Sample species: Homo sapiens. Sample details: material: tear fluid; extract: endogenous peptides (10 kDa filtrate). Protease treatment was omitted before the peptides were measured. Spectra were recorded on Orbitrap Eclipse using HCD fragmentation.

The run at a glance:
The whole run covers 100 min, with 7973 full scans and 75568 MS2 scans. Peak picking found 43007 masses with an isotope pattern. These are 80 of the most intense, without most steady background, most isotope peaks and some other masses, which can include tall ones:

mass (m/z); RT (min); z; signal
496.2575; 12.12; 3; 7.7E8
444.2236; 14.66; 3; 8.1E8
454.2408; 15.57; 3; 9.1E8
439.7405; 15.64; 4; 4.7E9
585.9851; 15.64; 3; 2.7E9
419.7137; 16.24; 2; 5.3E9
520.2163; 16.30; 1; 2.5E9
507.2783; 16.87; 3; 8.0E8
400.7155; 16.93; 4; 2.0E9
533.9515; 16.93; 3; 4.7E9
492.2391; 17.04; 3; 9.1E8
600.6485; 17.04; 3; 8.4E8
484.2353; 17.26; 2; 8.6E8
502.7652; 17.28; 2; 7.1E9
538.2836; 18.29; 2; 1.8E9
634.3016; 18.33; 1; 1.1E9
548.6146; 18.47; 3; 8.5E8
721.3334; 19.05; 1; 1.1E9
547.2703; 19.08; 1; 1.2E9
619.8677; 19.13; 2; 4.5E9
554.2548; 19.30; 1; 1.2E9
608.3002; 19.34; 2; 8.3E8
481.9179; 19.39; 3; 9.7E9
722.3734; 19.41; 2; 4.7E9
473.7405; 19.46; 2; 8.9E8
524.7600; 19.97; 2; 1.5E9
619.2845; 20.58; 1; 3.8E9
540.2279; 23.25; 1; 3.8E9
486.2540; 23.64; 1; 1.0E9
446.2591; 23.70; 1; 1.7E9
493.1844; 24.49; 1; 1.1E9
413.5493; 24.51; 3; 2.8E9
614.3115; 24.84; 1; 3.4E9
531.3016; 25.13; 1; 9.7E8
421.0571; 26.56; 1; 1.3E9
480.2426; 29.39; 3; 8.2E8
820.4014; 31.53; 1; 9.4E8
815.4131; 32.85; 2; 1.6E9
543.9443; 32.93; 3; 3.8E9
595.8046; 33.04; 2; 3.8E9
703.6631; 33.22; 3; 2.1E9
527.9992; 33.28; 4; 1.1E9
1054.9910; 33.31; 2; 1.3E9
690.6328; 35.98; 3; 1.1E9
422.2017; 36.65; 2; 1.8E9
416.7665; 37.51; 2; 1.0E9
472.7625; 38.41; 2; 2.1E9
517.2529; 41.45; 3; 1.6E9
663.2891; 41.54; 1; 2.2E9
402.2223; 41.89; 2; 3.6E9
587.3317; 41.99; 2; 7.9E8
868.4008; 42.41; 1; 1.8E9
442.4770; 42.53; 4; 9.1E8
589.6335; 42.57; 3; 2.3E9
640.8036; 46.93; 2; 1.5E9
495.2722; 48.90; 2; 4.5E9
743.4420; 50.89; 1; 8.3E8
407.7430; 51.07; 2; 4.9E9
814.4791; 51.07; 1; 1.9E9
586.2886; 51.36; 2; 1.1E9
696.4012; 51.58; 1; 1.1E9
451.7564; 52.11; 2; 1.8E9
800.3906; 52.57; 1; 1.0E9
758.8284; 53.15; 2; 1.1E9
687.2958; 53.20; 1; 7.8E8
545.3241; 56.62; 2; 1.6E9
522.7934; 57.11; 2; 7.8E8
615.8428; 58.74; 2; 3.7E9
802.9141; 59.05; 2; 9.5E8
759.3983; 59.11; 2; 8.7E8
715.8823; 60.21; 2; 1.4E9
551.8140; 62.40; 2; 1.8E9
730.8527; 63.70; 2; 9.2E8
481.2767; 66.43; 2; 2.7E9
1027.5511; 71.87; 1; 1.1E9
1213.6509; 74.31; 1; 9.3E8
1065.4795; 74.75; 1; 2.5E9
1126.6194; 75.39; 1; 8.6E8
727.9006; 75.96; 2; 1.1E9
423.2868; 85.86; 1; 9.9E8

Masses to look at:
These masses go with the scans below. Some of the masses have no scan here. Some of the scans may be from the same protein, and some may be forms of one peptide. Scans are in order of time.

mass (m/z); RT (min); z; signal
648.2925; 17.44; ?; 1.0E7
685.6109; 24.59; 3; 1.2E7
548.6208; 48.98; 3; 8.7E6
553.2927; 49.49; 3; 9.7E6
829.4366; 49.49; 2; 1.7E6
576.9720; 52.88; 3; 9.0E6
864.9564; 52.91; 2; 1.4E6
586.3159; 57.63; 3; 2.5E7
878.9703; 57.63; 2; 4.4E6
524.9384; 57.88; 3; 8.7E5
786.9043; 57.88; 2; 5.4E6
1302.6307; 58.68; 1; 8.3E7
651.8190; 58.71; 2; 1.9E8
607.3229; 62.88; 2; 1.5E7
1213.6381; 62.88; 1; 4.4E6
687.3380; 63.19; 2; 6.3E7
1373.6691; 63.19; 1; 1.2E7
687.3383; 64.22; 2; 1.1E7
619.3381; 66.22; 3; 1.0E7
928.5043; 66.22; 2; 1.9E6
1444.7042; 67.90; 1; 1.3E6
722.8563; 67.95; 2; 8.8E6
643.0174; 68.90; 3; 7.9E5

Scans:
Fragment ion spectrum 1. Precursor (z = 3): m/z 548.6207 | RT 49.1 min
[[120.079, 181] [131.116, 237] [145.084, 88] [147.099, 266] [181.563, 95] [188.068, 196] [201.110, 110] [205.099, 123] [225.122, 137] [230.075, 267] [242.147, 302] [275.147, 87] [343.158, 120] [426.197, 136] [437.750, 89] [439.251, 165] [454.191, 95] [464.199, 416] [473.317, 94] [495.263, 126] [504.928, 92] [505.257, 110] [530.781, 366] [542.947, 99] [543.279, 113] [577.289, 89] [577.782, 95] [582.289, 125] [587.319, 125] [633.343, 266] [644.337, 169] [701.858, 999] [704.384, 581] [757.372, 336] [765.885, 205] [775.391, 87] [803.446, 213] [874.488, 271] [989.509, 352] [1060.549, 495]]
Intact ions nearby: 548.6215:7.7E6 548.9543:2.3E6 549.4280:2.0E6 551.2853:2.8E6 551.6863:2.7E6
Proposed peptides:
- LQDNIADAVAC(cam)AKRV: firm, 99%
From: Lysozyme C (LYZ, P61626)
Assigned peaks:
[[120.079, 181] [unknown] [131.116, 237] [unknown] [145.084, 88] [unknown] [147.099, 266] [unknown] [181.563, 95] [unknown] [188.068, 196] [unknown] [201.110, 110] [unknown] [205.099, 123] [unknown] [225.122, 137] [b2-NH3+] [230.075, 267] [int DN] [242.147, 302] [b2+] [275.147, 87] [unknown] [343.158, 120] [int DNI] [426.197, 136] [unknown] [437.750, 89] [y8++] [439.251, 165] [unknown] [454.191, 95] [b4-NH3+] [464.199, 416] [unknown] [473.317, 94] [y4+] [495.263, 126] [y9++] [504.928, 92] [unknown] [505.257, 110] [unknown] [530.781, 366] [y10++] [542.947, 99] [precursor-NH3+++] [543.279, 113] [precursor-NH3+++ M+1] [577.289, 89] [unknown] [577.782, 95] [unknown] [582.289, 125] [unknown] [587.319, 125] [y11++] [633.343, 266] [y5+] [644.337, 169] [y12++] [701.858, 999] [y13++] [704.384, 581] [y6+] [757.372, 336] [y14-NH3++] [765.885, 205] [y14++] [775.391, 87] [unknown] [803.446, 213] [y7+] [874.488, 271] [y8+] [989.509, 352] [y9+] [1060.549, 495] [y10+]]

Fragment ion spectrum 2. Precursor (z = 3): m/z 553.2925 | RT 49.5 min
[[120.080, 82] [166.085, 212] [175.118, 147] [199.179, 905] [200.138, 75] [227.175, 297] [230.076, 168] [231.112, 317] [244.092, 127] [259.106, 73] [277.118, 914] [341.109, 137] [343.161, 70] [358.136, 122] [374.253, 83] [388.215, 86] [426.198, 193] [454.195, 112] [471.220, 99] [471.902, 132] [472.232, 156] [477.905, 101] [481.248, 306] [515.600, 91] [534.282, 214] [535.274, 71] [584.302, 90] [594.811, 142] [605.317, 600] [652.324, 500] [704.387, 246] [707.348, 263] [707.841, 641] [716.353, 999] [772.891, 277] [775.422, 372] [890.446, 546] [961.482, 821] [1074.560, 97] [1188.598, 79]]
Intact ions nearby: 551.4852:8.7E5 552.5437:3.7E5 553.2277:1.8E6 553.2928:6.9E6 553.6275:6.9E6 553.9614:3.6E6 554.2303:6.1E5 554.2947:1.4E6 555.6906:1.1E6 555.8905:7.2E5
Proposed peptides:
- LLQDNIADAVAC(cam)AKR: firm, 99%
From: Lysozyme C (LYZ, P61626)
Assigned peaks:
[[120.080, 82] [unknown] [166.085, 212] [unknown] [175.118, 147] [y1+] [199.179, 905] [a2+] [200.138, 75] [int AK] [227.175, 297] [b2+] [230.076, 168] [int DN] [231.112, 317] [unknown] [244.092, 127] [int QD] [259.106, 73] [unknown] [277.118, 914] [unknown] [341.109, 137] [unknown] [343.161, 70] [int DNI] [358.136, 122] [int QDN] [374.253, 83] [y3+] [388.215, 86] [y7++] [426.198, 193] [unknown] [454.195, 112] [unknown] [471.220, 99] [int LQDN] [471.902, 132] [unknown] [472.232, 156] [unknown] [477.905, 101] [y13+++] [481.248, 306] [y9++] [515.600, 91] [y14+++] [534.282, 214] [y4+] [535.274, 71] [unknown] [584.302, 90] [b5+] [594.811, 142] [y11++] [605.317, 600] [y5+] [652.324, 500] [y12++] [704.387, 246] [y6+] [707.348, 263] [y13-H2O++] [707.841, 641] [y13-NH3++] [716.353, 999] [y13++] [772.891, 277] [y14++] [775.422, 372] [y7+] [890.446, 546] [y8+] [961.482, 821] [y9+] [1074.560, 97] [y10+] [1188.598, 79] [y11+]]

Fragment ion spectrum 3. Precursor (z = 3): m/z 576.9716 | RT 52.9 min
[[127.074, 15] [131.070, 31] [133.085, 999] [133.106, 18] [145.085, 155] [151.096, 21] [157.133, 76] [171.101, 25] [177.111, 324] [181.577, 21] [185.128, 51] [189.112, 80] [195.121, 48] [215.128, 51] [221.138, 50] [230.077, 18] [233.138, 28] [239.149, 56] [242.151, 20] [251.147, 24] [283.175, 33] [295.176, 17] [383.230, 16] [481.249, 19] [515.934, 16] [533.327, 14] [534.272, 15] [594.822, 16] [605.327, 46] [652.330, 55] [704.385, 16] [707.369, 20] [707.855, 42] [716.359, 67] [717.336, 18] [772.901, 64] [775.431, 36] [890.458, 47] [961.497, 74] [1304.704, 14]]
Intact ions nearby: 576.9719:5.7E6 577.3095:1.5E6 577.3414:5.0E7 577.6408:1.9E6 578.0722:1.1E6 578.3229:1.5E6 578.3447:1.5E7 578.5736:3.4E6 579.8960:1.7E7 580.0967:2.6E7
Compared with scan 2, the neutral mass is about 71.04 Da heavier. Shared peaks include that scan's y7+, y8+, y9+, y9++, y11++, y12++, y13++ and y14++.
Proposed peptides:
- ALLQDNIADAVAC(cam)AKR: firm, 99%
From: Lysozyme C (LYZ, P61626)
Assigned peaks:
[[127.074, 15] [unknown] [131.070, 31] [unknown] [133.085, 999] [unknown] [133.106, 18] [unknown] [145.085, 155] [unknown] [151.096, 21] [unknown] [157.133, 76] [a2+] [171.101, 25] [unknown] [177.111, 324] [unknown] [181.577, 21] [unknown] [185.128, 51] [b2+] [189.112, 80] [unknown] [195.121, 48] [unknown] [215.128, 51] [unknown] [221.138, 50] [unknown] [230.077, 18] [unknown] [233.138, 28] [unknown] [239.149, 56] [unknown] [242.151, 20] [int AVA] [251.147, 24] [unknown] [283.175, 33] [unknown] [295.176, 17] [unknown] [383.230, 16] [unknown] [481.249, 19] [y9++] [515.934, 16] [unknown] [533.327, 14] [unknown] [534.272, 15] [unknown] [594.822, 16] [y11++] [605.327, 46] [y5+] [652.330, 55] [y12++] [704.385, 16] [y6+] [707.369, 20] [unknown] [707.855, 42] [y13-NH3++] [716.359, 67] [y13++] [717.336, 18] [unknown] [772.901, 64] [y14++] [775.431, 36] [y7+] [890.458, 47] [y8+] [961.497, 74] [y9+] [1304.704, 14] [unknown]]

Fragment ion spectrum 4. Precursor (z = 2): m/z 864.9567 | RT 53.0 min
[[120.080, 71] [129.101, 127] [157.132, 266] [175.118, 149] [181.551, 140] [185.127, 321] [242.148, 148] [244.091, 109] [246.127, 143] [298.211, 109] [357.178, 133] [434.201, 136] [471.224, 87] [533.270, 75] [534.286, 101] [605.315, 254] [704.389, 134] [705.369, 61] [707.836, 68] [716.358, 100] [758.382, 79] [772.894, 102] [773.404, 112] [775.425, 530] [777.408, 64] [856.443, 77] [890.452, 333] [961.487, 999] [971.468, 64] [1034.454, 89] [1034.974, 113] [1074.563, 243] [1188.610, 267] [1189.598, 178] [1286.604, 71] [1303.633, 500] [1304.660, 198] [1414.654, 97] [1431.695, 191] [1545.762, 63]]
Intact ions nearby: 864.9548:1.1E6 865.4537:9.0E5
The same neutral mass as scan 3, in a different charge state and at about the same time. The peaks in common include that scan's b2+, y5+, y6+, y7+, y8+, y9+, y13++ and y14++.
Proposed peptides:
- ALLQDNIADAVAC(cam)AKR: firm, 99%
From: Lysozyme C (LYZ, P61626)
Assigned peaks:
[[120.080, 71] [unknown] [129.101, 127] [unknown] [157.132, 266] [a2+] [175.118, 149] [y1+] [181.551, 140] [unknown] [185.127, 321] [b2+] [242.148, 148] [int LQ] [244.091, 109] [int QD] [246.127, 143] [unknown] [298.211, 109] [b3+] [357.178, 133] [int LQD] [434.201, 136] [unknown] [471.224, 87] [unknown] [533.270, 75] [unknown] [534.286, 101] [y4+] [605.315, 254] [y5+] [704.389, 134] [y6+] [705.369, 61] [unknown] [707.836, 68] [y13-NH3++] [716.358, 100] [y13++] [758.382, 79] [unknown] [772.894, 102] [y14++] [773.404, 112] [unknown] [775.425, 530] [y7+] [777.408, 64] [unknown] [856.443, 77] [precursor-NH3++] [890.452, 333] [y8+] [961.487, 999] [y9+] [971.468, 64] [unknown] [1034.454, 89] [unknown] [1034.974, 113] [unknown] [1074.563, 243] [y10+] [1188.610, 267] [y11+] [1189.598, 178] [unknown] [1286.604, 71] [y12-NH3+] [1303.633, 500] [y12+] [1304.660, 198] [unknown] [1414.654, 97] [y13-NH3+] [1431.695, 191] [y13+] [1545.762, 63] [unknown]]

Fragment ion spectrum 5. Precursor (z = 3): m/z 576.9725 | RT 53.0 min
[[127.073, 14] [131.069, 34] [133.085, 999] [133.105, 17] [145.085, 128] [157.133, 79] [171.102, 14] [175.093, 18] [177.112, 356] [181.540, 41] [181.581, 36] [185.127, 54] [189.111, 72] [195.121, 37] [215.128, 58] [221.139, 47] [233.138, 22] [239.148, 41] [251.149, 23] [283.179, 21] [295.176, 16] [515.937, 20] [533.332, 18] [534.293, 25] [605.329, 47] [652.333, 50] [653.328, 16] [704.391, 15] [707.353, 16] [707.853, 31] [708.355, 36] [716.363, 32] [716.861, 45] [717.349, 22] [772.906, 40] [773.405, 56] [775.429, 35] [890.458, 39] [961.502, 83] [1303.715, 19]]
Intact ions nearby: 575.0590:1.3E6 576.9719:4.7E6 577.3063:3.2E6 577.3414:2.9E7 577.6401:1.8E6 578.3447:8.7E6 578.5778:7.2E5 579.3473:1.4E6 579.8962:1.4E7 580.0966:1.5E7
Same precursor as scan 3 and at about the same time. Shared peaks include scan 3's y5+, y6+, y7+, y8+, y9+, y12++, y13++ and y14++.
Proposed peptides:
- ALLQDNIADAVAC(cam)AKR: firm, 99%
From: Lysozyme C (LYZ, P61626)
Assigned peaks:
[[127.073, 14] [unknown] [131.069, 34] [unknown] [133.085, 999] [unknown] [133.105, 17] [unknown] [145.085, 128] [unknown] [157.133, 79] [a2+] [171.102, 14] [unknown] [175.093, 18] [unknown] [177.112, 356] [unknown] [181.540, 41] [unknown] [181.581, 36] [unknown] [185.127, 54] [b2+] [189.111, 72] [unknown] [195.121, 37] [unknown] [215.128, 58] [unknown] [221.139, 47] [unknown] [233.138, 22] [unknown] [239.148, 41] [unknown] [251.149, 23] [unknown] [283.179, 21] [unknown] [295.176, 16] [unknown] [515.937, 20] [unknown] [533.332, 18] [unknown] [534.293, 25] [y4+] [605.329, 47] [y5+] [652.333, 50] [y12++] [653.328, 16] [unknown] [704.391, 15] [y6+] [707.353, 16] [y13-H2O++] [707.853, 31] [y13-NH3++] [708.355, 36] [y13-NH3++ M+1] [716.363, 32] [y13++] [716.861, 45] [y13++ M+1] [717.349, 22] [unknown] [772.906, 40] [y14++] [773.405, 56] [y14++ M+1] [775.429, 35] [y7+] [890.458, 39] [y8+] [961.502, 83] [y9+] [1303.715, 19] [unknown]]

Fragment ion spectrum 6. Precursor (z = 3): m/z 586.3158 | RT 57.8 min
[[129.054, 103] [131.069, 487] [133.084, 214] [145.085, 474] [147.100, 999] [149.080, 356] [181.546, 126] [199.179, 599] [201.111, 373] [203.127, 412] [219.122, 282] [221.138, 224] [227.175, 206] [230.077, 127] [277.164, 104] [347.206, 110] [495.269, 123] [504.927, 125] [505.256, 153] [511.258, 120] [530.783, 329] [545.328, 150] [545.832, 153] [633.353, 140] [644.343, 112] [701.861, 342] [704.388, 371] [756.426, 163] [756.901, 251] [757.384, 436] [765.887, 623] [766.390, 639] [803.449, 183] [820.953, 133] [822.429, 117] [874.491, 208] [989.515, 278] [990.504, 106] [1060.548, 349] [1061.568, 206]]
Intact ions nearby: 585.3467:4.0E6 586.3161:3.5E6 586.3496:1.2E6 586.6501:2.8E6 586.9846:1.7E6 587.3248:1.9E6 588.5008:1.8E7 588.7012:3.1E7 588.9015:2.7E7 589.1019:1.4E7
Relative to scan 2, this peptide measures about 99.07 Da heavier. The peaks in common include that scan's b2+. Shifted by that mass: that scan's y4+ to 633.353 (y5+ here), y5+ to 704.388 (y6+ here), y6+ to 803.449 (y7+ here), y7+ to 874.491 (y8+ here), y8+ to 989.515 (y9+ here).
Proposed peptides:
- LLQDNIADAVAC(cam)AKRV: firm, 99%
From: Lysozyme C (LYZ, P61626)
Assigned peaks:
[[129.054, 103] [unknown] [131.069, 487] [unknown] [133.084, 214] [unknown] [145.085, 474] [unknown] [147.100, 999] [unknown] [149.080, 356] [unknown] [181.546, 126] [unknown] [199.179, 599] [a2+] [201.111, 373] [unknown] [203.127, 412] [unknown] [219.122, 282] [unknown] [221.138, 224] [unknown] [227.175, 206] [b2+] [230.077, 127] [int DN] [277.164, 104] [unknown] [347.206, 110] [unknown] [495.269, 123] [y9++] [504.927, 125] [unknown] [505.256, 153] [unknown] [511.258, 120] [unknown] [530.783, 329] [y10++] [545.328, 150] [unknown] [545.832, 153] [unknown] [633.353, 140] [y5+] [644.343, 112] [y12++] [701.861, 342] [y13++] [704.388, 371] [y6+] [756.426, 163] [unknown] [756.901, 251] [unknown] [757.384, 436] [y14-NH3++] [765.887, 623] [y14++] [766.390, 639] [y14++ M+1] [803.449, 183] [y7+] [820.953, 133] [unknown] [822.429, 117] [y15++] [874.491, 208] [y8+] [989.515, 278] [y9+] [990.504, 106] [unknown] [1060.548, 349] [y10+] [1061.568, 206] [unknown]]

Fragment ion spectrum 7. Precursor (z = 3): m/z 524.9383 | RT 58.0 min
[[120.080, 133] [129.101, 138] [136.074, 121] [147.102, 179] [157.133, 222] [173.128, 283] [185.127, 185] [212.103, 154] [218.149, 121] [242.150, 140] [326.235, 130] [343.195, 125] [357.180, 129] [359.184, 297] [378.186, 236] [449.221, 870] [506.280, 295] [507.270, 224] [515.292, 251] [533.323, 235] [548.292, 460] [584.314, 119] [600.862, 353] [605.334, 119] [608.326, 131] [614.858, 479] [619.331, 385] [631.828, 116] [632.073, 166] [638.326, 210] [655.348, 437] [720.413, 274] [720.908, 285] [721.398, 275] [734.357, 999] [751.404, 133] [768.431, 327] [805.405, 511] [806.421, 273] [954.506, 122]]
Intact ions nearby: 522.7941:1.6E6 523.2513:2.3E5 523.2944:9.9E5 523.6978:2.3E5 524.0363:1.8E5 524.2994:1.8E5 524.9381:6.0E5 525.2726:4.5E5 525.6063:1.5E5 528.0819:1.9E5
Against scan 3, this peptide measures about 156.10 Da lighter. Shared peaks include scan 3's b2+. Moved by the same mass: that scan's y5+ to 449.221 (y4+ here), y6+ to 548.292 (y5+ here), y7+ to 619.331 (y6+ here), y8+ to 734.357 (y7+ here), y9+ to 805.405 (y8+ here).
Proposed peptides:
- ALLQDNIADAVAC(cam)AK: firm, 99%
From: Lysozyme C (LYZ, P61626)
Assigned peaks:
[[120.080, 133] [unknown] [129.101, 138] [unknown] [136.074, 121] [unknown] [147.102, 179] [unknown] [157.133, 222] [a2+] [173.128, 283] [unknown] [185.127, 185] [b2+] [212.103, 154] [unknown] [218.149, 121] [y2+] [242.150, 140] [unknown] [326.235, 130] [unknown] [343.195, 125] [unknown] [357.180, 129] [int LQD] [359.184, 297] [unknown] [378.186, 236] [y3+] [449.221, 870] [y4+] [506.280, 295] [unknown] [507.270, 224] [unknown] [515.292, 251] [unknown] [533.323, 235] [unknown] [548.292, 460] [y5+] [584.314, 119] [unknown] [600.862, 353] [unknown] [605.334, 119] [unknown] [608.326, 131] [unknown] [614.858, 479] [unknown] [619.331, 385] [y6+] [631.828, 116] [unknown] [632.073, 166] [unknown] [638.326, 210] [b6-NH3+] [655.348, 437] [b6+] [720.413, 274] [unknown] [720.908, 285] [unknown] [721.398, 275] [unknown] [734.357, 999] [y7+] [751.404, 133] [b7-NH3+] [768.431, 327] [b7+] [805.405, 511] [y8+] [806.421, 273] [unknown] [954.506, 122] [b9+]]

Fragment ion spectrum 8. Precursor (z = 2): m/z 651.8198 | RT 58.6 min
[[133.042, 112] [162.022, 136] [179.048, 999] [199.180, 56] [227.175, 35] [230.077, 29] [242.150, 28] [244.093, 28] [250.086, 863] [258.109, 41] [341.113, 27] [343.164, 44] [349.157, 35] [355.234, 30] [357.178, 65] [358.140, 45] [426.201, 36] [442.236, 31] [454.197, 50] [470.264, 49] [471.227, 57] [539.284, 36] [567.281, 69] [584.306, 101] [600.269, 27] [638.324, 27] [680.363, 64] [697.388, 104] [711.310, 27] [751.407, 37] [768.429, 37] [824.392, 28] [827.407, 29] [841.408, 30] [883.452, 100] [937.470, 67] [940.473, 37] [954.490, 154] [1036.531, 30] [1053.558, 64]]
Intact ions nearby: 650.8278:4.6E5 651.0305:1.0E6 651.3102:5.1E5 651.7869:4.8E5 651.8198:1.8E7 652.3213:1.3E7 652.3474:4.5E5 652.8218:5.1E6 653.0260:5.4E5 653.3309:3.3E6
Against scan 2, the neutral mass is about 355.23 Da lighter. Recurring here: that scan's b2+ and b5+. Shifted by that mass: scan 2's y4+ to 179.048 (y1+ here), y5+ to 250.086 (y2+ here), y6+ to 349.157 (y3+ here).
Proposed peptides:
- LLQDNIADAVAC(cam): firm, 99%
From: Lysozyme C (LYZ, P61626)
Assigned peaks:
[[133.042, 112] [imm(C(cam))] [162.022, 136] [unknown] [179.048, 999] [y1+] [199.180, 56] [a2+] [227.175, 35] [b2+] [230.077, 29] [int DN] [242.150, 28] [int LQ] [244.093, 28] [int QD] [250.086, 863] [y2+] [258.109, 41] [int ADA] [341.113, 27] [unknown] [343.164, 44] [int DNI] [349.157, 35] [y3+] [355.234, 30] [b3+] [357.178, 65] [int LQD] [358.140, 45] [unknown] [426.201, 36] [unknown] [442.236, 31] [unknown] [454.197, 50] [unknown] [470.264, 49] [b4+] [471.227, 57] [unknown] [539.284, 36] [unknown] [567.281, 69] [b5-NH3+] [584.306, 101] [b5+] [600.269, 27] [unknown] [638.324, 27] [unknown] [680.363, 64] [b6-NH3+] [697.388, 104] [b6+] [711.310, 27] [unknown] [751.407, 37] [unknown] [768.429, 37] [b7+] [824.392, 28] [unknown] [827.407, 29] [unknown] [841.408, 30] [unknown] [883.452, 100] [b8+] [937.470, 67] [b9-NH3+] [940.473, 37] [unknown] [954.490, 154] [b9+] [1036.531, 30] [b10-NH3+] [1053.558, 64] [b10+]]

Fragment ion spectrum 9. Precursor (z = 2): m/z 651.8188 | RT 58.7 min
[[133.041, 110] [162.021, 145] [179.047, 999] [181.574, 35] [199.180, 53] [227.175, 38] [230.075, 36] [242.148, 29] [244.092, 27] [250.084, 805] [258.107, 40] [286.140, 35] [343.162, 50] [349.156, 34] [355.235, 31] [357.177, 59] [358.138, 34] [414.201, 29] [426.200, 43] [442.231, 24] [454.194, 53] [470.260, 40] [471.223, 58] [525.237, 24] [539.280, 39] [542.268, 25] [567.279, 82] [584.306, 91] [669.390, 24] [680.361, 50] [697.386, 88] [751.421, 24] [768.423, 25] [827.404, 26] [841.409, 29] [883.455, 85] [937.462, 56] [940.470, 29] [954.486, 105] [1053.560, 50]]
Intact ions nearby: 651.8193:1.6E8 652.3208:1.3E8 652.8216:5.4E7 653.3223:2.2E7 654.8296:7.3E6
The same precursor as scan 8 and at about the same time. Recurring here: scan 8's b6+, b7+, b8+, b9+, b10+, y1+, y2+ and y3+.
Proposed peptides:
- LLQDNIADAVAC(cam): firm, 99%
From: Lysozyme C (LYZ, P61626)
Assigned peaks:
[[133.041, 110] [imm(C(cam))] [162.021, 145] [unknown] [179.047, 999] [y1+] [181.574, 35] [unknown] [199.180, 53] [a2+] [227.175, 38] [b2+] [230.075, 36] [int DN] [242.148, 29] [int LQ] [244.092, 27] [int QD] [250.084, 805] [y2+] [258.107, 40] [int ADA] [286.140, 35] [int DAV] [343.162, 50] [int DNI] [349.156, 34] [y3+] [355.235, 31] [b3+] [357.177, 59] [int LQD] [358.138, 34] [unknown] [414.201, 29] [unknown] [426.200, 43] [unknown] [442.231, 24] [unknown] [454.194, 53] [unknown] [470.260, 40] [b4+] [471.223, 58] [unknown] [525.237, 24] [unknown] [539.280, 39] [unknown] [542.268, 25] [unknown] [567.279, 82] [b5-NH3+] [584.306, 91] [b5+] [669.390, 24] [a6+] [680.361, 50] [b6-NH3+] [697.386, 88] [b6+] [751.421, 24] [unknown] [768.423, 25] [b7+] [827.404, 26] [unknown] [841.409, 29] [unknown] [883.455, 85] [b8+] [937.462, 56] [b9-NH3+] [940.470, 29] [unknown] [954.486, 105] [b9+] [1053.560, 50] [b10+]]

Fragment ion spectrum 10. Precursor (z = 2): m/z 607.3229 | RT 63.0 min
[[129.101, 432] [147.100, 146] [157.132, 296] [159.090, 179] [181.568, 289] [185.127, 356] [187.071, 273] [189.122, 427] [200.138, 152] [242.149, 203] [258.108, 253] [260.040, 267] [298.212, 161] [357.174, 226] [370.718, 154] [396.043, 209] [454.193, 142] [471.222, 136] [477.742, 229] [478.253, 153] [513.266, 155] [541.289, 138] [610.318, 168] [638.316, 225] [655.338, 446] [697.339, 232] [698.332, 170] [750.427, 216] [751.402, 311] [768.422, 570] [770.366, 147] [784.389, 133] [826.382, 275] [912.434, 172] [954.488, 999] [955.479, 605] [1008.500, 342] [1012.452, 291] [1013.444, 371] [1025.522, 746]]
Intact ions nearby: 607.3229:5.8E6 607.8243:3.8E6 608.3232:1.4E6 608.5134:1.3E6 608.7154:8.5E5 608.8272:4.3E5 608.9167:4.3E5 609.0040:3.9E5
Against scan 7, the neutral mass is about 359.16 Da lighter. Shared peaks include scan 7's b2+, b6+, b7+ and b9+.
Proposed peptides:
- ALLQDNIADAVA: firm, 99%
From: Lysozyme C (LYZ, P61626)
Assigned peaks:
[[129.101, 432] [unknown] [147.100, 146] [unknown] [157.132, 296] [a2+] [159.090, 179] [unknown] [181.568, 289] [unknown] [185.127, 356] [b2+] [187.071, 273] [int AD] [189.122, 427] [y2+] [200.138, 152] [unknown] [242.149, 203] [y3-H2O+] [258.108, 253] [int ADA] [260.040, 267] [unknown] [298.212, 161] [b3+] [357.174, 226] [y4-H2O+] [370.718, 154] [unknown] [396.043, 209] [unknown] [454.193, 142] [unknown] [471.222, 136] [unknown] [477.742, 229] [unknown] [478.253, 153] [unknown] [513.266, 155] [unknown] [541.289, 138] [unknown] [610.318, 168] [unknown] [638.316, 225] [b6-NH3+] [655.338, 446] [b6+] [697.339, 232] [unknown] [698.332, 170] [unknown] [750.427, 216] [unknown] [751.402, 311] [b7-NH3+] [768.422, 570] [b7+] [770.366, 147] [y8-H2O+] [784.389, 133] [unknown] [826.382, 275] [unknown] [912.434, 172] [unknown] [954.488, 999] [b9+] [955.479, 605] [unknown] [1008.500, 342] [b10-NH3+] [1012.452, 291] [unknown] [1013.444, 371] [unknown] [1025.522, 746] [b10+]]

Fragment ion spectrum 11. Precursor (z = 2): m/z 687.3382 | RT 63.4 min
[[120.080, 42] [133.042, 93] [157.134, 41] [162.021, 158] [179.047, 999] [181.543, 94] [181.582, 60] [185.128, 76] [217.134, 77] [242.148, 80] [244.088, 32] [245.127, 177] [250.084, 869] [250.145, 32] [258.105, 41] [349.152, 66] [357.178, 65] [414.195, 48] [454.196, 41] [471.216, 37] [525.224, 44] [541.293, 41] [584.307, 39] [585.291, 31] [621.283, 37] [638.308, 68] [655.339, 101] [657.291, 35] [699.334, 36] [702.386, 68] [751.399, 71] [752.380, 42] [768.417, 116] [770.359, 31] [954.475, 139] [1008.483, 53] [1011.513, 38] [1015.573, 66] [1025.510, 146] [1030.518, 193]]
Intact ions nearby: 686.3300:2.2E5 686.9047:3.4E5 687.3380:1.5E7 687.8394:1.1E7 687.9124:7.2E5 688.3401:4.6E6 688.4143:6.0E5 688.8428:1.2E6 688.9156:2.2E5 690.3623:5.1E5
Against scan 8, this peptide measures about 71.04 Da heavier. Recurring here: that scan's y1+, y2+ and y3+. Moved by the same mass: scan 8's b4+ to 541.293 (b5+ here), b5+ to 655.339 (b6+ here), b6+ to 768.417 (b7+ here), b8+ to 954.475 (b9+ here), b9+ to 1025.510 (b10+ here).
Proposed peptides:
- ALLQDNIADAVAC(cam): firm, 99%
From: Lysozyme C (LYZ, P61626)
Assigned peaks:
[[120.080, 42] [unknown] [133.042, 93] [imm(C(cam))] [157.134, 41] [a2+] [162.021, 158] [unknown] [179.047, 999] [y1+] [181.543, 94] [unknown] [181.582, 60] [unknown] [185.128, 76] [b2+] [217.134, 77] [unknown] [242.148, 80] [int LQ] [244.088, 32] [unknown] [245.127, 177] [unknown] [250.084, 869] [y2+] [250.145, 32] [unknown] [258.105, 41] [int ADA] [349.152, 66] [y3+] [357.178, 65] [int LQD] [414.195, 48] [int DNIA] [454.196, 41] [unknown] [471.216, 37] [int LQDN] [525.224, 44] [unknown] [541.293, 41] [b5+] [584.307, 39] [unknown] [585.291, 31] [unknown] [621.283, 37] [unknown] [638.308, 68] [b6-NH3+] [655.339, 101] [b6+] [657.291, 35] [unknown] [699.334, 36] [unknown] [702.386, 68] [unknown] [751.399, 71] [b7-NH3+] [752.380, 42] [unknown] [768.417, 116] [b7+] [770.359, 31] [unknown] [954.475, 139] [b9+] [1008.483, 53] [b10-NH3+] [1011.513, 38] [unknown] [1015.573, 66] [unknown] [1025.510, 146] [b10+] [1030.518, 193] [unknown]]

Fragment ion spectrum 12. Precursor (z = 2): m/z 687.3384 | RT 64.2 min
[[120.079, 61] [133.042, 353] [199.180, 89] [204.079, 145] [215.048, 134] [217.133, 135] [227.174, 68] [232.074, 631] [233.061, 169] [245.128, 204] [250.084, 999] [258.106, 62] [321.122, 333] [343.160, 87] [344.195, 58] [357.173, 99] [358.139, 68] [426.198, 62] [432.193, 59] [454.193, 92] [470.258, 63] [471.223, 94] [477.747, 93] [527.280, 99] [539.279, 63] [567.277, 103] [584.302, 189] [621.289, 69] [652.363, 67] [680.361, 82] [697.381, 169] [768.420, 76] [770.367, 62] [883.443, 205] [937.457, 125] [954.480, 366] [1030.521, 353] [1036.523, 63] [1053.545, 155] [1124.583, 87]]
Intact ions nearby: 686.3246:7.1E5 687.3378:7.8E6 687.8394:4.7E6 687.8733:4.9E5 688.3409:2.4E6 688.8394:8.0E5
Relative to scan 8, the neutral mass is about 71.04 Da heavier. Shared peaks include that scan's b2+, b4+, b5+, b6+, b7+, b8+, b9+ and b10+. Moved by the same mass: scan 8's y1+ to 250.084 (y2+ here), y2+ to 321.122 (y3+ here).
Proposed peptides:
- LLQDNIADAVAC(cam)A: firm, 99%
From: Lysozyme C (LYZ, P61626)
Assigned peaks:
[[120.079, 61] [unknown] [133.042, 353] [imm(C(cam))] [199.180, 89] [a2+] [204.079, 145] [unknown] [215.048, 134] [unknown] [217.133, 135] [unknown] [227.174, 68] [b2+] [232.074, 631] [y2-H2O+] [233.061, 169] [unknown] [245.128, 204] [unknown] [250.084, 999] [y2+] [258.106, 62] [int ADA] [321.122, 333] [y3+] [343.160, 87] [int DNI] [344.195, 58] [unknown] [357.173, 99] [int LQD] [358.139, 68] [unknown] [426.198, 62] [unknown] [432.193, 59] [unknown] [454.193, 92] [unknown] [470.258, 63] [b4+] [471.223, 94] [unknown] [477.747, 93] [unknown] [527.280, 99] [unknown] [539.279, 63] [unknown] [567.277, 103] [b5-NH3+] [584.302, 189] [b5+] [621.289, 69] [unknown] [652.363, 67] [unknown] [680.361, 82] [b6-NH3+] [697.381, 169] [b6+] [768.420, 76] [b7+] [770.367, 62] [unknown] [883.443, 205] [b8+] [937.457, 125] [b9-NH3+] [954.480, 366] [b9+] [1030.521, 353] [unknown] [1036.523, 63] [b10-NH3+] [1053.545, 155] [b10+] [1124.583, 87] [b11+]]

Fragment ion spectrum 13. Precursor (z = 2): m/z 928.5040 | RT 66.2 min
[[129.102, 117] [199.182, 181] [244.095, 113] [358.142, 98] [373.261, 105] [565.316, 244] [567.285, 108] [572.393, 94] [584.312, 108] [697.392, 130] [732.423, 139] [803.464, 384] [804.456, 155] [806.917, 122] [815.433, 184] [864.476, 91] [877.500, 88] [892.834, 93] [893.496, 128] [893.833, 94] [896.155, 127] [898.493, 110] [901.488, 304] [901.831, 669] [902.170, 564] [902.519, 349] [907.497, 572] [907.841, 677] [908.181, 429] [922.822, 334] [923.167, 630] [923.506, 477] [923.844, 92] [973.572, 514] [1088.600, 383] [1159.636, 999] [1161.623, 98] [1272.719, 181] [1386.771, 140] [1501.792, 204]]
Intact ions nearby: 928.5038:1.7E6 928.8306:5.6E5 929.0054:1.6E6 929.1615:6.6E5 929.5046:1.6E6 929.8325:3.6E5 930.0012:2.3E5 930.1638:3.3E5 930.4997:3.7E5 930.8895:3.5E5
Relative to scan 6, this peptide measures about 99.07 Da heavier. Moved by the same mass: that scan's y5+ to 732.423 (y6+ here), y6+ to 803.464 (y7+ here), y7+ to 902.519 (y8+ here), y8+ to 973.572 (y9+ here), y9+ to 1088.600 (y10+ here).
Proposed peptides:
- LLQDNIADAVAC(cam)AKRVV: firm, 99%
From: Lysozyme C (LYZ, P61626)
Assigned peaks:
[[129.102, 117] [unknown] [199.182, 181] [a2+] [244.095, 113] [int QD] [358.142, 98] [int QDN] [373.261, 105] [y3+] [565.316, 244] [unknown] [567.285, 108] [b5-NH3+] [572.393, 94] [y5+] [584.312, 108] [b5+] [697.392, 130] [b6+] [732.423, 139] [y6+] [803.464, 384] [y7+] [804.456, 155] [unknown] [806.917, 122] [y15-NH3++] [815.433, 184] [y15++] [864.476, 91] [unknown] [877.500, 88] [unknown] [892.834, 93] [unknown] [893.496, 128] [unknown] [893.833, 94] [unknown] [896.155, 127] [unknown] [898.493, 110] [unknown] [901.488, 304] [unknown] [901.831, 669] [unknown] [902.170, 564] [unknown] [902.519, 349] [y8+] [907.497, 572] [unknown] [907.841, 677] [unknown] [908.181, 429] [unknown] [922.822, 334] [unknown] [923.167, 630] [unknown] [923.506, 477] [unknown] [923.844, 92] [unknown] [973.572, 514] [y9+] [1088.600, 383] [y10+] [1159.636, 999] [y11+] [1161.623, 98] [unknown] [1272.719, 181] [y12+] [1386.771, 140] [y13+] [1501.792, 204] [y14+]]

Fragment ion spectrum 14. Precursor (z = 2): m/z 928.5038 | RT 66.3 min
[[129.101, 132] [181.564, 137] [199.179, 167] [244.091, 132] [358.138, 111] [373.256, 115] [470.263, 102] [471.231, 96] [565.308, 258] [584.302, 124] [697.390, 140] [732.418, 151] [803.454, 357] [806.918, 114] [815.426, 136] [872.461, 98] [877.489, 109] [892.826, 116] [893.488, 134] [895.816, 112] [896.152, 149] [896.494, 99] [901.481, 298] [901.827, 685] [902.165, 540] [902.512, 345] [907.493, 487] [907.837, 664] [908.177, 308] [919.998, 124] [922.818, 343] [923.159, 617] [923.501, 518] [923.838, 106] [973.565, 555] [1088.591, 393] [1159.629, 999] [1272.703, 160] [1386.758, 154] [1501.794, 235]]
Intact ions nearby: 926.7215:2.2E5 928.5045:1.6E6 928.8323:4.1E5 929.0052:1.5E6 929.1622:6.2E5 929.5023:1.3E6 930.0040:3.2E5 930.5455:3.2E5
Same precursor as scan 13 and at about the same time. Shared peaks include scan 13's y7+, y9+, y10+, y11+, y12+, y13+, y14+ and y15++.
Proposed peptides:
- LLQDNIADAVAC(cam)AKRVV: firm, 99%
From: Lysozyme C (LYZ, P61626)
Assigned peaks:
[[129.101, 132] [unknown] [181.564, 137] [unknown] [199.179, 167] [a2+] [244.091, 132] [unknown] [358.138, 111] [int QDN] [373.256, 115] [y3+] [470.263, 102] [b4+] [471.231, 96] [unknown] [565.308, 258] [unknown] [584.302, 124] [b5+] [697.390, 140] [b6+] [732.418, 151] [y6+] [803.454, 357] [y7+] [806.918, 114] [y15-NH3++] [815.426, 136] [y15++] [872.461, 98] [unknown] [877.489, 109] [unknown] [892.826, 116] [unknown] [893.488, 134] [unknown] [895.816, 112] [unknown] [896.152, 149] [unknown] [896.494, 99] [unknown] [901.481, 298] [unknown] [901.827, 685] [unknown] [902.165, 540] [unknown] [902.512, 345] [unknown] [907.493, 487] [unknown] [907.837, 664] [unknown] [908.177, 308] [unknown] [919.998, 124] [precursor-NH3++] [922.818, 343] [unknown] [923.159, 617] [unknown] [923.501, 518] [unknown] [923.838, 106] [unknown] [973.565, 555] [y9+] [1088.591, 393] [y10+] [1159.629, 999] [y11+] [1272.703, 160] [y12+] [1386.758, 154] [y13+] [1501.794, 235] [y14+]]

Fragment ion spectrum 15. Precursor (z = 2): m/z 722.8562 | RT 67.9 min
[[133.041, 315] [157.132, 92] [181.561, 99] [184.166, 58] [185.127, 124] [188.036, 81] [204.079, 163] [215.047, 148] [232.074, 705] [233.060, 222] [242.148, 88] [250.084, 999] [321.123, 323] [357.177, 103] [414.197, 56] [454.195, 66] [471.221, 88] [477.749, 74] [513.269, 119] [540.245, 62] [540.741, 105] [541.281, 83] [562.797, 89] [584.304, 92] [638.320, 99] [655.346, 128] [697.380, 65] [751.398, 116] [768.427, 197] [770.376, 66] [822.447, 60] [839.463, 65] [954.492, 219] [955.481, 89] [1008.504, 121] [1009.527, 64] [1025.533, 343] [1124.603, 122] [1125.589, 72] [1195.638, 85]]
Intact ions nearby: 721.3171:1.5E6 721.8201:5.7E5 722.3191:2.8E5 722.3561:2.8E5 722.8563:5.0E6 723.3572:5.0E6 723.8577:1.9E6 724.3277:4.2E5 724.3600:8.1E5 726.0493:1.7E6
Compared with scan 12, this peptide measures about 71.04 Da heavier. Shared peaks include scan 12's y2+ and y3+. Moved by the same mass: that scan's b5+ to 655.346 (b6+ here), b6+ to 768.427 (b7+ here), b7+ to 839.463 (b8+ here), b8+ to 954.492 (b9+ here), b9+ to 1025.533 (b10+ here).
Proposed peptides:
- ALLQDNIADAVAC(cam)A: firm, 99%
From: Lysozyme C (LYZ, P61626)
Assigned peaks:
[[133.041, 315] [unknown] [157.132, 92] [a2+] [181.561, 99] [unknown] [184.166, 58] [unknown] [185.127, 124] [b2+] [188.036, 81] [unknown] [204.079, 163] [unknown] [215.047, 148] [unknown] [232.074, 705] [y2-H2O+] [233.060, 222] [unknown] [242.148, 88] [unknown] [250.084, 999] [y2+] [321.123, 323] [y3+] [357.177, 103] [int LQD] [414.197, 56] [int DNIA] [454.195, 66] [unknown] [471.221, 88] [int LQDN] [477.749, 74] [unknown] [513.269, 119] [unknown] [540.245, 62] [unknown] [540.741, 105] [unknown] [541.281, 83] [unknown] [562.797, 89] [unknown] [584.304, 92] [unknown] [638.320, 99] [b6-NH3+] [655.346, 128] [b6+] [697.380, 65] [unknown] [751.398, 116] [b7-NH3+] [768.427, 197] [b7+] [770.376, 66] [unknown] [822.447, 60] [b8-NH3+] [839.463, 65] [b8+] [954.492, 219] [b9+] [955.481, 89] [unknown] [1008.504, 121] [b10-NH3+] [1009.527, 64] [unknown] [1025.533, 343] [b10+] [1124.603, 122] [b11+] [1125.589, 72] [unknown] [1195.638, 85] [b12+]]

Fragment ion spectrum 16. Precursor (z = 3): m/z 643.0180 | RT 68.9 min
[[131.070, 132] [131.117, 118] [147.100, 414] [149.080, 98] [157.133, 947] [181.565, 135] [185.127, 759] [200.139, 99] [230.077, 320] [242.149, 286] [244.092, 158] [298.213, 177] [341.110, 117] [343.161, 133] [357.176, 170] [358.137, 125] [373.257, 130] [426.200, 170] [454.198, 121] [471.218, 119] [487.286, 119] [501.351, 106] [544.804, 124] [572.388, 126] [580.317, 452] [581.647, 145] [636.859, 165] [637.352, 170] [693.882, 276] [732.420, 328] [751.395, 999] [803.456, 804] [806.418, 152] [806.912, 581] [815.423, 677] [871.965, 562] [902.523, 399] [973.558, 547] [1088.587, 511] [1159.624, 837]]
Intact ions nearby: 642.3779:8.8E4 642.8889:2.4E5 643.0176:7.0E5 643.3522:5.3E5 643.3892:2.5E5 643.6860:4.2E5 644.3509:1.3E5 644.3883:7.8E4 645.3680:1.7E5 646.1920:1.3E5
Compared with scan 13, the neutral mass is about 71.04 Da heavier. Recurring here: scan 13's y5+, y6+, y7+, y8+, y9+, y10+, y11+ and y15++.
Proposed peptides:
- ALLQDNIADAVAC(cam)AKRVV: firm, 99%
From: Lysozyme C (LYZ, P61626)
Assigned peaks:
[[131.070, 132] [unknown] [131.117, 118] [unknown] [147.100, 414] [unknown] [149.080, 98] [unknown] [157.133, 947] [a2+] [181.565, 135] [unknown] [185.127, 759] [b2+] [200.139, 99] [int AK] [230.077, 320] [int DN] [242.149, 286] [int LQ] [244.092, 158] [int QD] [298.213, 177] [b3+] [341.110, 117] [unknown] [343.161, 133] [int DNI] [357.176, 170] [int LQD] [358.137, 125] [int QDN] [373.257, 130] [y3+] [426.200, 170] [unknown] [454.198, 121] [unknown] [471.218, 119] [int LQDN] [487.286, 119] [y9++] [501.351, 106] [y4+] [544.804, 124] [y10++] [572.388, 126] [y5+] [580.317, 452] [y11++] [581.647, 145] [y16+++] [636.859, 165] [y12++] [637.352, 170] [precursor-NH3+++] [693.882, 276] [y13++] [732.420, 328] [y6+] [751.395, 999] [y14++] [803.456, 804] [y7+] [806.418, 152] [y15-H2O++] [806.912, 581] [y15-NH3++] [815.423, 677] [y15++] [871.965, 562] [y16++] [902.523, 399] [y8+] [973.558, 547] [y9+] [1088.587, 511] [y10+] [1159.624, 837] [y11+]]

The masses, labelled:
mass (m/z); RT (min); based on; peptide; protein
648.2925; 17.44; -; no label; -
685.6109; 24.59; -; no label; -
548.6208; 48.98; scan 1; LQDNIADAVAC(cam)AKRV; LYZ
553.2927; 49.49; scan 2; LLQDNIADAVAC(cam)AKR; LYZ
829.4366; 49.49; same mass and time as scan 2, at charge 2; LLQDNIADAVAC(cam)AKR; LYZ
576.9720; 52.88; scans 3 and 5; ALLQDNIADAVAC(cam)AKR; LYZ
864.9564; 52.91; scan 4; ALLQDNIADAVAC(cam)AKR; LYZ
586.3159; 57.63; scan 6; LLQDNIADAVAC(cam)AKRV; LYZ
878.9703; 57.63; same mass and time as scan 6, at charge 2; LLQDNIADAVAC(cam)AKRV; LYZ
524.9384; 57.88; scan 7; ALLQDNIADAVAC(cam)AK; LYZ
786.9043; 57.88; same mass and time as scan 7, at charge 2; ALLQDNIADAVAC(cam)AK; LYZ
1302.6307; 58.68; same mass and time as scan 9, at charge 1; LLQDNIADAVAC(cam); LYZ
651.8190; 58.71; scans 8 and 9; LLQDNIADAVAC(cam); LYZ
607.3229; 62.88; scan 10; ALLQDNIADAVA; LYZ
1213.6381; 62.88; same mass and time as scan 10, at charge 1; ALLQDNIADAVA; LYZ
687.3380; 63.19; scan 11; ALLQDNIADAVAC(cam); LYZ
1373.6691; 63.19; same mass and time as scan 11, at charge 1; ALLQDNIADAVAC(cam); LYZ
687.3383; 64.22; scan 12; LLQDNIADAVAC(cam)A; LYZ
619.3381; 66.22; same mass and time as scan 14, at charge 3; LLQDNIADAVAC(cam)AKRVV; LYZ
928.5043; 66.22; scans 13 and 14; LLQDNIADAVAC(cam)AKRVV; LYZ
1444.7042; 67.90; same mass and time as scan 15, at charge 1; ALLQDNIADAVAC(cam)A; LYZ
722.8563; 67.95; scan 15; ALLQDNIADAVAC(cam)A; LYZ
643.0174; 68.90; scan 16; ALLQDNIADAVAC(cam)AKRVV; LYZ

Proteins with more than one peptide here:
- Scans 1, 2, 3, 4, 5, 6, 7, 8, 9, 10, 11, 12, 13, 14, 15 and 16: 12 peptides of Lysozyme C (LYZ, P61626). These scans cover residues 101-118 of its 148 residues.